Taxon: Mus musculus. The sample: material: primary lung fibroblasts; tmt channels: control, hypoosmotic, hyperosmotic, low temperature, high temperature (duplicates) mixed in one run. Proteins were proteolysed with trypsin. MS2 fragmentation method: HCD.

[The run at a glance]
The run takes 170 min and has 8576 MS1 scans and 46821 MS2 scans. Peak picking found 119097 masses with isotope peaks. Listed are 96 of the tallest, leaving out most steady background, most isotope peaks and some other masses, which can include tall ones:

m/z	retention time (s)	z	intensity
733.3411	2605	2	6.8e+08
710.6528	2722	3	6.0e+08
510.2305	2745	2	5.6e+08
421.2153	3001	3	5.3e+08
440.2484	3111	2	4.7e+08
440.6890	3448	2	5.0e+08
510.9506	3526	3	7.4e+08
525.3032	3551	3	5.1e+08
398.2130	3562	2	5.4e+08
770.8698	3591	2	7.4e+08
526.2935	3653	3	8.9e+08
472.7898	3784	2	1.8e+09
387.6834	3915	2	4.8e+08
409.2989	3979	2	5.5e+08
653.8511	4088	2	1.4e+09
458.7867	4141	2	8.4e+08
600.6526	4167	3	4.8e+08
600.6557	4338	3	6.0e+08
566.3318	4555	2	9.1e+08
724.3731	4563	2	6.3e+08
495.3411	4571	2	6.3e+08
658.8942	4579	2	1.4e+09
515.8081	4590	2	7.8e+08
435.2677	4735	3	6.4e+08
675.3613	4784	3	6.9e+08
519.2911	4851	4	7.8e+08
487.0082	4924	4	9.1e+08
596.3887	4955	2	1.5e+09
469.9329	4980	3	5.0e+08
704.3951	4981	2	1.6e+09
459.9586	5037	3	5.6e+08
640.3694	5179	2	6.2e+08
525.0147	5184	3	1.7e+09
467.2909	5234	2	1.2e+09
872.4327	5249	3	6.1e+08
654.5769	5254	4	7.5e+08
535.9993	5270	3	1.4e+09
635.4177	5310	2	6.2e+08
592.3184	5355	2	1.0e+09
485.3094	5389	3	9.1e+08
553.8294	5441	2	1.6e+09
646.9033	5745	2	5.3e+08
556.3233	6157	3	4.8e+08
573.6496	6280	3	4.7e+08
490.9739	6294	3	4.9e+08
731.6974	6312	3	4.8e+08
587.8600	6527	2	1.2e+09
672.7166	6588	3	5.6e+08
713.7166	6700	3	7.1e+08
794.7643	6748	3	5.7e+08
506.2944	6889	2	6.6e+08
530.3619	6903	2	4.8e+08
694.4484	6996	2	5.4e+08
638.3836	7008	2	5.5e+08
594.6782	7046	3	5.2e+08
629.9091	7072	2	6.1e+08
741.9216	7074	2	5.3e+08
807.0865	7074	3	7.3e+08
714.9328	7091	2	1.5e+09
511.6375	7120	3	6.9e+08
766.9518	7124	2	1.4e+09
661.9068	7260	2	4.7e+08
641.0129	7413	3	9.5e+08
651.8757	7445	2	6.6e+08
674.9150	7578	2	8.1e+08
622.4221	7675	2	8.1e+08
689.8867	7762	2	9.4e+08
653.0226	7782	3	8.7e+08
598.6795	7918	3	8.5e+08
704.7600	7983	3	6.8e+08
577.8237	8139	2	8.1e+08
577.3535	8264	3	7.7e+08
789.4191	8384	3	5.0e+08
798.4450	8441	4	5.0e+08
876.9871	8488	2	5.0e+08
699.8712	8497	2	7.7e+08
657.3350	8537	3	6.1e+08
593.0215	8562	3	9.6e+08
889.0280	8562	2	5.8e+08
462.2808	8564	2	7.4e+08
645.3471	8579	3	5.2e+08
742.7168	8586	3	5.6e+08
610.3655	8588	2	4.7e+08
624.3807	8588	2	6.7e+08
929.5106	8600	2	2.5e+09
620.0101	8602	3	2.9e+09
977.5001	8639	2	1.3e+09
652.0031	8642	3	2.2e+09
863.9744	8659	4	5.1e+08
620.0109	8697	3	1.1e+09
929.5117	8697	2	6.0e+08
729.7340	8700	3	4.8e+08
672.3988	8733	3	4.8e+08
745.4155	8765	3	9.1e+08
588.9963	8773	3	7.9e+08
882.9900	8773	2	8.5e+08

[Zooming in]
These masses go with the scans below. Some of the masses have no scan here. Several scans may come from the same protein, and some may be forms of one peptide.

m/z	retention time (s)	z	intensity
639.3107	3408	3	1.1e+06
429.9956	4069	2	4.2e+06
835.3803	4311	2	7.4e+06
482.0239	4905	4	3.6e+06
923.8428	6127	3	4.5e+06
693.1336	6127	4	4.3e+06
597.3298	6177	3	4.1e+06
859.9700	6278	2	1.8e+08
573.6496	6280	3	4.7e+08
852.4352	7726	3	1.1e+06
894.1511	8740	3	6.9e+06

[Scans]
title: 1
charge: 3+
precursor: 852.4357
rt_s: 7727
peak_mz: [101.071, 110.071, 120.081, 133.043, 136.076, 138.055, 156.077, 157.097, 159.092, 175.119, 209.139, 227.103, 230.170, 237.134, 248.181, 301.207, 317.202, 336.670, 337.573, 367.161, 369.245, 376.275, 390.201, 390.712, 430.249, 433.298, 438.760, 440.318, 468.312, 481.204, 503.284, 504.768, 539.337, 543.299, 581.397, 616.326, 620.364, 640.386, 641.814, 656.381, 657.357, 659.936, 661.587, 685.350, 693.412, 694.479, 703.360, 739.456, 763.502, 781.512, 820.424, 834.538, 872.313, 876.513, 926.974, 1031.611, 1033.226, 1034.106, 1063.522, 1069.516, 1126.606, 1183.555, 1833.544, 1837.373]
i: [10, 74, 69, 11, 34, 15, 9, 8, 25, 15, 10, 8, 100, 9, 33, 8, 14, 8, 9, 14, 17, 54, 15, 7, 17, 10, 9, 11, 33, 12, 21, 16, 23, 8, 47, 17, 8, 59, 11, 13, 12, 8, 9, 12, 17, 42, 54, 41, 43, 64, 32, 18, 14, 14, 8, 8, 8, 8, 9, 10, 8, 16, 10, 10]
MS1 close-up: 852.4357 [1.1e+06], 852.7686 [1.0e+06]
Identified fragments:
- 110.071: immonium H
- 120.081: immonium F
- 136.076: immonium Y
- 159.092: immonium W
- 209.139: int(HV-CO)
- 230.170: tag ion
- 237.134: int(HV)
- 301.207: b1
- 367.161: int(PPGD)
- 376.275: y1
- 430.249: b2
- 438.760: y5 2+
- 481.204: int(PPGDN)
- 539.337: y2
- 616.326: b3
- 640.386: y3
- 685.350: b4-H2O
- 703.360: b4
- 739.456: y4
- 876.513: y5
- 926.974: y14 2+
- 1063.522: y16 2+
- 1069.516: b8
- 1126.606: y7
- 1183.555: b9
Ranking:
1. [TMT6plex]-AEWSPPGDNVFSYHVTYK[TMT6plex]: very high, 99%

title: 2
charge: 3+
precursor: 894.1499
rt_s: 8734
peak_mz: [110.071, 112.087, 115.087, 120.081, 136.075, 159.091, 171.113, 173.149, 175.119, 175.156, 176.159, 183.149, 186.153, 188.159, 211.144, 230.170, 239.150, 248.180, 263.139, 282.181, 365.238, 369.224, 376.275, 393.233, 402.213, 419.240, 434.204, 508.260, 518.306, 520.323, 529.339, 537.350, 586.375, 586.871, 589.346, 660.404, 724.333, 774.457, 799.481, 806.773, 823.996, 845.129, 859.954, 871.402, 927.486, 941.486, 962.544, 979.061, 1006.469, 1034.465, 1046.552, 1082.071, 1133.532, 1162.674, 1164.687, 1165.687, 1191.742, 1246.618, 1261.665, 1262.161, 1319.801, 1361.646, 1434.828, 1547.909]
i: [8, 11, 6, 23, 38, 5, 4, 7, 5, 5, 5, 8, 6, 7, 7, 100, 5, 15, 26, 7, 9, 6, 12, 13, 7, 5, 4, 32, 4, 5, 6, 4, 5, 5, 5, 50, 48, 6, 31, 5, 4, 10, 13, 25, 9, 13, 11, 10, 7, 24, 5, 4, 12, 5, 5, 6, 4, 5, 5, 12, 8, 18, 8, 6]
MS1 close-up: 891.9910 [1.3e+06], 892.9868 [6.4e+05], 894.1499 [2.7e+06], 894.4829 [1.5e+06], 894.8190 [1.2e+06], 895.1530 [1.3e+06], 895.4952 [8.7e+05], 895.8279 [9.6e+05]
Identified fragments:
- 112.087: immonium R-NH3
- 120.081: immonium F
- 136.075: immonium Y
- 171.113: int(AV)
- 183.149: int(PL-CO)
- 211.144: int(PL)
- 230.170: tag ion
- 263.139: y2
- 282.181: int(PLA)
- 365.238: a1
- 393.233: b1
- 402.213: y3-NH3
- 419.240: y3
- 508.260: b2
- 518.306: y4
- 537.350: int(PLAVR)
- 586.375: int(LDK[TMT6plex])
- 589.346: y5
- 660.404: y9 2+
- 724.333: b4
- 774.457: y11 2+
- 799.481: y7
- 823.996: y12 2+
- 859.954: b10 2+
- 871.402: b5
- 941.486: b11 2+
- 962.544: y8
- 979.061: y14 2+
- 1006.469: a6
- 1034.465: b6
- 1046.552: b13 2+
- 1082.071: b14 2+
- 1133.532: b7
- 1246.618: b8
- 1319.801: y9
- 1361.646: b9
- 1434.828: y10
- 1547.909: y11
Ranking:
1. [TMT6plex]-YDTDFYVLDK[TMT6plex]YPLAVRPF: very high, 99%

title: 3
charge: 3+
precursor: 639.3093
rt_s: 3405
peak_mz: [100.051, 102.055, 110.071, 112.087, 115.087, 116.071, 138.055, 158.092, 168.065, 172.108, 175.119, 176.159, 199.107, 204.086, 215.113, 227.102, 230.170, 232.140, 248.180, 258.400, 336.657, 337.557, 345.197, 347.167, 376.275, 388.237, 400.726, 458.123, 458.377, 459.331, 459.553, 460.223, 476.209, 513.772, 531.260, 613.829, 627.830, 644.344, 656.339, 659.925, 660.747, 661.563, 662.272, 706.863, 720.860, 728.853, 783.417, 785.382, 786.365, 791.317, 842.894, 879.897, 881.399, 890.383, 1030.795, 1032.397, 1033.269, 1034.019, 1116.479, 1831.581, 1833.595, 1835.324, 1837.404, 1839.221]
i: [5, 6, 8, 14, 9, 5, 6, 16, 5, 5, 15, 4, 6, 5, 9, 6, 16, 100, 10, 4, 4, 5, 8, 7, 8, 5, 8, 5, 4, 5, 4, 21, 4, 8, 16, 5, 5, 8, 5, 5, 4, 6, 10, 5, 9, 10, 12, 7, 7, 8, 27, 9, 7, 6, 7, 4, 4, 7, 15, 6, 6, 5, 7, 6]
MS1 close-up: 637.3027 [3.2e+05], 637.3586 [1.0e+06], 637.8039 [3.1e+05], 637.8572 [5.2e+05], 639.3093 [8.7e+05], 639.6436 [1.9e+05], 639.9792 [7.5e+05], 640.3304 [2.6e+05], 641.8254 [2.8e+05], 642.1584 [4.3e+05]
Identified fragments:
- 102.055: immonium E
- 112.087: immonium R-NH3
- 158.092: y1-NH3
- 175.119: y1
- 199.107: int(PE-CO)
- 215.113: y2-NH3
- 227.102: int(PE)
- 230.170: tag ion
- 232.140: y2
- 345.197: b1
- 347.167: y3
- 400.726: b5 2+
- 460.223: b2
- 476.209: y4
- 513.772: b7 2+
- 531.260: b3
- 627.830: b9 2+
- 644.344: b4
- 656.339: b10 2+
- 662.272: y6
- 720.860: b11 2+
- 728.853: y13 2+
- 783.417: b5-NH3
- 785.382: b12 2+
- 786.365: y14 2+
- 791.317: y7
- 842.894: b13 2+
- 890.383: y8
- 1116.479: y10
Ranking:
1. [TMT6plex]-DDAIRPEVEGEEDGR: very high, 99%

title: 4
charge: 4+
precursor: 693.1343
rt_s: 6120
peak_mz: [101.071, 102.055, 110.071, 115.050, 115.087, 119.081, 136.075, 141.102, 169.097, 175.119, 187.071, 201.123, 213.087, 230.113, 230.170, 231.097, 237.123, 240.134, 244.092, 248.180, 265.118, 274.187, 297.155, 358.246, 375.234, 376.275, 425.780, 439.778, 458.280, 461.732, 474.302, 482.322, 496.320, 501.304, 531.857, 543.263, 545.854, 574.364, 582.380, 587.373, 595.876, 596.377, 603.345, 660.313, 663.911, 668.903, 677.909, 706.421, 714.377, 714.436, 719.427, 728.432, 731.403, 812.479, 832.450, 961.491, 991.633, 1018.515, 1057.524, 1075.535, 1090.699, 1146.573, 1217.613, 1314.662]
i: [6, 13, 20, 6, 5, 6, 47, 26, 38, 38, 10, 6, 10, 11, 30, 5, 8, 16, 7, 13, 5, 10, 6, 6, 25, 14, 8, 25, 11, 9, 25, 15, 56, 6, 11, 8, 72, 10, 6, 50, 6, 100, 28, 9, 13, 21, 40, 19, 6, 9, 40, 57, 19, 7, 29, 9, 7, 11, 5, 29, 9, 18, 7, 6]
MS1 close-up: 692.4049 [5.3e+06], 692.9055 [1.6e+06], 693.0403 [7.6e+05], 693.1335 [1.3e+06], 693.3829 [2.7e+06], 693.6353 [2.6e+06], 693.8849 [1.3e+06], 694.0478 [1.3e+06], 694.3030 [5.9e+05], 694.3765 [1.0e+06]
Identified fragments:
- 101.071: immonium Q
- 102.055: immonium E
- 115.050: int(GG)
- 136.075: immonium Y
- 141.102: int(PA-CO)
- 169.097: int(PA)
- 175.119: y1
- 187.071: int(GE)
- 201.123: int(VT)
- 213.087: int(ET-H2O)
- 230.113: int(TQ)
- 230.170: tag ion
- 231.097: int(ET)
- 237.123: int(TY-CO)
- 240.134: int(PAA)
- 244.092: int(GGE)
- 265.118: int(TY)
- 274.187: y2
- 297.155: int(PAAG)
- 358.246: b2 2+
- 375.234: y3
- 439.778: b3 2+
- 474.302: y4
- 496.320: b4 2+
- 545.854: b5 2+
- 587.373: b6-H2O 2+
- 596.377: b6 2+
- 603.345: y5
- 668.903: b7-H2O 2+
- 677.909: b7 2+
- 714.377: y6-NH3
- 719.427: b8-H2O 2+
- 728.432: b8 2+
- 731.403: y6
- 812.479: b10 2+
- 832.450: y7
- 961.491: y8
- 991.633: b4
- 1018.515: y9
- 1057.524: y10-H2O
- 1075.535: y10
- 1090.699: b5
- 1146.573: y11
- 1217.613: y12
- 1314.662: y13
Ranking:
1. [TMT6plex]-K[TMT6plex]QYLVTYTPAAGGETQEVTVR: very high, 99%

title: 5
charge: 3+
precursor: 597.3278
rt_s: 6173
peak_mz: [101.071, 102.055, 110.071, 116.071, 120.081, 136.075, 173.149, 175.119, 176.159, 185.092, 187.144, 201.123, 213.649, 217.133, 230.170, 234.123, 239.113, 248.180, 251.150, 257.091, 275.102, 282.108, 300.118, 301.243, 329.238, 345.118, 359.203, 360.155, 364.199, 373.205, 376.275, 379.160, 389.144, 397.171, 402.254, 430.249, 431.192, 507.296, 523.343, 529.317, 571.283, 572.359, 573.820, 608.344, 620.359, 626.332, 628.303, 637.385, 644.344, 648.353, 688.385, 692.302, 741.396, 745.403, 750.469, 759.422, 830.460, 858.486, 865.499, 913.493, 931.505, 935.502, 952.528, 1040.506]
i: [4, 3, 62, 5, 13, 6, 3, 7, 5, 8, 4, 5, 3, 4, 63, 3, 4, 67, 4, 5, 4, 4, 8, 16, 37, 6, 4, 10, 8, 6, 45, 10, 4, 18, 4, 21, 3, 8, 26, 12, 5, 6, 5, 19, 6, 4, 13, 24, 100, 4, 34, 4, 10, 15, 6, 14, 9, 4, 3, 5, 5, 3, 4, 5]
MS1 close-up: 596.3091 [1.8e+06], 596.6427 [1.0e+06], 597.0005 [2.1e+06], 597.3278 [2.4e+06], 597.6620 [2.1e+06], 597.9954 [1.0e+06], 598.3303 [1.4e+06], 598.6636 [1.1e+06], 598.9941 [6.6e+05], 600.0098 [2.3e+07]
Identified fragments:
- 102.055: immonium E
- 120.081: immonium F
- 230.170: tag ion
- 282.108: int(PSD-H2O)
- 300.118: int(PSD)
- 376.275: y1
- 397.171: int(DPPS)
- 402.254: a2
- 430.249: b2
- 523.343: y2
- 529.317: b3
- 573.820: y8 2+
- 620.359: y3-NH3
- 626.332: b4-H2O
- 637.385: y3
- 644.344: b4
- 741.396: b5
- 750.469: y4
- 865.499: y5
- 935.502: y6-NH3
- 952.528: y6
- 1040.506: b8
Ranking:
1. [TMT6plex]-AEVDPPSDLNFK[TMT6plex]: very high, 99%

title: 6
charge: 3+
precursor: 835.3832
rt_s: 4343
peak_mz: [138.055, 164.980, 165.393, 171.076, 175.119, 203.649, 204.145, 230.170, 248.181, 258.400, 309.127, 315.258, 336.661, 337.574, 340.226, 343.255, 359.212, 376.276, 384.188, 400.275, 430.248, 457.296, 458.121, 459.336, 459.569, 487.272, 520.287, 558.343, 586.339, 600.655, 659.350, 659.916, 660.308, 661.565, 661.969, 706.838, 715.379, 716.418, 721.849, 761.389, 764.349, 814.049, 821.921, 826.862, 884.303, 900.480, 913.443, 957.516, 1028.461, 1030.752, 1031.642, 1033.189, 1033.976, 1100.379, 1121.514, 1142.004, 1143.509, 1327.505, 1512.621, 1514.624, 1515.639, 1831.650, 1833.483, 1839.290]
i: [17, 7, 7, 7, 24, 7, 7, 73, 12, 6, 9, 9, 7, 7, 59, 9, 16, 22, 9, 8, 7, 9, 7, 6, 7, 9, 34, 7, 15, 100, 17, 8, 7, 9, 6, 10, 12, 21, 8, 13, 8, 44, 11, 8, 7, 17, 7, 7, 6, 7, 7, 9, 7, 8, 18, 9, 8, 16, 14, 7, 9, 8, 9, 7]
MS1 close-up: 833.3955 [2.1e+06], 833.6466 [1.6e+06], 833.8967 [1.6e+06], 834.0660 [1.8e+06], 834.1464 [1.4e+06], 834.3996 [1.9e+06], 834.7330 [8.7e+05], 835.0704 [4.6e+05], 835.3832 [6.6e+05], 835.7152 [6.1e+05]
Identified fragments:
- 230.170: tag ion
- 359.212: b1
- 376.276: y1
- 430.248: b2
- 487.272: b3
- 558.343: a4
- 586.339: b4
- 706.838: y10 2+
- 715.379: b5
- 716.418: y4
- 764.349: y11 2+
- 814.049: parent-CH4SO 3+
- 913.443: b7-CH4SO
Ranking:
1. [TMT6plex]-EAGVEM[Oxidation]DDEEDLSTPNEK[TMT6plex] plus a sodium ion in place of a proton (+21.982 Da), site not determined: low, 40%
2. something else: low, 60%

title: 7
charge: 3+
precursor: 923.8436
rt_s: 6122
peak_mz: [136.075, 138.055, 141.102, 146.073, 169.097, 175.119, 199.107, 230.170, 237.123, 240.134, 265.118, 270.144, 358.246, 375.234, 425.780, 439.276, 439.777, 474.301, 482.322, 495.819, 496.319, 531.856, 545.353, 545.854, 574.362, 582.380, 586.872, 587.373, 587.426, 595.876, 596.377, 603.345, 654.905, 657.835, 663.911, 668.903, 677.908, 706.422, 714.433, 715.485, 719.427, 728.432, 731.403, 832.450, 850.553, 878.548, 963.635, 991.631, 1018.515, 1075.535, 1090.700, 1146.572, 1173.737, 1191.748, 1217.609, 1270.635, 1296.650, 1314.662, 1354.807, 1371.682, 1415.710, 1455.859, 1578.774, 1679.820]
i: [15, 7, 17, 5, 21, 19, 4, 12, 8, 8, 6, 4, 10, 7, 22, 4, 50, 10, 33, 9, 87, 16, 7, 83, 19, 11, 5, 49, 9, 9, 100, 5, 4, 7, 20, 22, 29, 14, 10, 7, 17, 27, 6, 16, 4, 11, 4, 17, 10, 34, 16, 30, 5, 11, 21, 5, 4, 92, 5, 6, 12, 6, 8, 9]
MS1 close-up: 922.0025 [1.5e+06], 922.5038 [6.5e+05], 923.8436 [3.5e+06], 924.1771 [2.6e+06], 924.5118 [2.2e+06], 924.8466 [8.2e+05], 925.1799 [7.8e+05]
Same neutral mass as scan 4, at another charge and at about the same time. The peaks in common include scan 4's y5, y6, y7, y9, y10, y11, y12 and y13.
Identified fragments:
- 136.075: immonium Y
- 141.102: int(PA-CO)
- 169.097: int(PA)
- 175.119: y1
- 199.107: int(TP)
- 230.170: tag ion
- 237.123: int(TY-CO)
- 240.134: int(PAA)
- 265.118: int(TY)
- 270.144: int(TPA)
- 358.246: b2 2+
- 375.234: y3
- 439.777: b3 2+
- 474.301: y4
- 496.319: b4 2+
- 545.854: b5 2+
- 587.373: b6-H2O 2+
- 587.426: b1
- 596.377: b6 2+
- 603.345: y5
- 657.835: y13 2+
- 668.903: b7-H2O 2+
- 677.908: b7 2+
- 715.485: b2
- 719.427: b8-H2O 2+
- 728.432: b8 2+
- 731.403: y6
- 832.450: y7
- 850.553: a3
- 878.548: b3
- 963.635: a4
- 991.631: b4
- 1018.515: y9
- 1075.535: y10
- 1090.700: b5
- 1146.572: y11
- 1173.737: b6-H2O
- 1191.748: b6
- 1217.609: y12
- 1296.650: y13-H2O
- 1314.662: y13
- 1354.807: b7
- 1415.710: y14
- 1455.859: b8
- 1578.774: y15
- 1679.820: y16
Ranking:
1. [TMT6plex]-K[TMT6plex]QYLVTYTPAAGGETQEVTVR: very high, 99%

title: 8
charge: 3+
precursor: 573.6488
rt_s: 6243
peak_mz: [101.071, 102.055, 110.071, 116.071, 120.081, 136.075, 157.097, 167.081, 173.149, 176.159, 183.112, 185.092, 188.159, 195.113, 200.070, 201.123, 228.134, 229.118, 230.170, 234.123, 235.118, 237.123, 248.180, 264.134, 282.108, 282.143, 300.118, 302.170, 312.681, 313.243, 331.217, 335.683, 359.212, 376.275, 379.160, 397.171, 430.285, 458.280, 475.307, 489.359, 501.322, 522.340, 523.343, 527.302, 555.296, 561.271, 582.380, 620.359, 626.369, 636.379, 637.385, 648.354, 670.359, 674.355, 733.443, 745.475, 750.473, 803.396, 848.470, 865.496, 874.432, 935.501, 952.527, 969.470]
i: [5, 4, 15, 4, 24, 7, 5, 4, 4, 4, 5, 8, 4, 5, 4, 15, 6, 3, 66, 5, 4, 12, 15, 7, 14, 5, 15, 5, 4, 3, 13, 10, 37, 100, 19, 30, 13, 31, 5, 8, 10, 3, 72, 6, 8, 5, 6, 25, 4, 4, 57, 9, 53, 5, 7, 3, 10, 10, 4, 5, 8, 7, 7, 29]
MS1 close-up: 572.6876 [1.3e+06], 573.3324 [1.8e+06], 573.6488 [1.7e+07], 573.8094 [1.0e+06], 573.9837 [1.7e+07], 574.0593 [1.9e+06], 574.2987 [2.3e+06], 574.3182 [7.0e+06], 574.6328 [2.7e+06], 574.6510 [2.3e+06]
Compared with scan 5, this peptide measures about 71.04 Da lighter. The peaks in common include that scan's y1, y2, y3, y4, y5 and y6. Shifted by that mass: scan 5's b2 to 359.212 (b1 here), b3 to 458.280 (b2 here), b5 to 670.359 (b4 here), b8 to 969.470 (b7 here).
Identified fragments:
- 102.055: immonium E
- 120.081: immonium F
- 157.097: int(PS-CO)
- 167.081: int(PS-H2O)
- 185.092: int(PS)
- 195.113: int(PP)
- 201.123: int(DL-CO)
- 228.134: int(LN)
- 229.118: int(DL)
- 230.170: tag ion
- 264.134: int(PPS-H2O)
- 282.108: int(PSD-H2O)
- 282.143: int(PPS)
- 300.118: int(PSD)
- 331.217: a1
- 359.212: b1
- 376.275: y1
- 397.171: int(DPPS)
- 430.285: a2
- 458.280: b2
- 523.343: y2
- 555.296: b3-H2O
- 620.359: y3-NH3
- 637.385: y3
- 670.359: b4
- 733.443: y4-NH3
- 750.473: y4
- 848.470: y5-NH3
- 865.496: y5
- 935.501: y6-NH3
- 952.527: y6
- 969.470: b7
Ranking:
1. [TMT6plex]-EVDPPSDLNFK[TMT6plex]: very high, 99%

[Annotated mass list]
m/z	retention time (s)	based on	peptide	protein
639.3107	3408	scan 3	[TMT6plex]-DDAIRPEVEGEEDGR	Dars1
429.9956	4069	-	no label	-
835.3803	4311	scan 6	[TMT6plex]-EAGVEM[Oxidation]DDEEDLSTPNEK[TMT6plex] and a sodium ion in place of a proton (+21.982 Da), position not fixed by the fragments (only a guess)	Dars1, if the peptide is right
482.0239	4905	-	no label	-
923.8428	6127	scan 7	[TMT6plex]-K[TMT6plex]QYLVTYTPAAGGETQEVTVR	Col12a1
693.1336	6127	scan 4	[TMT6plex]-K[TMT6plex]QYLVTYTPAAGGETQEVTVR	Col12a1
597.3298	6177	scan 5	[TMT6plex]-AEVDPPSDLNFK[TMT6plex]	Col12a1
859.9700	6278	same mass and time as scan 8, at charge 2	[TMT6plex]-EVDPPSDLNFK[TMT6plex]	Col12a1
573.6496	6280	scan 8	[TMT6plex]-EVDPPSDLNFK[TMT6plex]	Col12a1
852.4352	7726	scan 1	[TMT6plex]-AEWSPPGDNVFSYHVTYK[TMT6plex]	Col12a1
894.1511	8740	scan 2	[TMT6plex]-YDTDFYVLDK[TMT6plex]YPLAVRPF	Dars1

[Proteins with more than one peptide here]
- Scans 1, 4, 5, 7 and 8: 4 peptides of Collagen alpha-1(XII) chain (Col12a1, Q60847). These scans cover residues 23-34, 650-667 and 842-862 of its 3120 residues.
- Scans 2 and 3: 2 peptides of Aspartate--tRNA ligase, cytoplasmic (Dars1, Q922B2). These scans cover residues 157-171 and 384-401 of its 501 residues. Scan 6 may belong here too.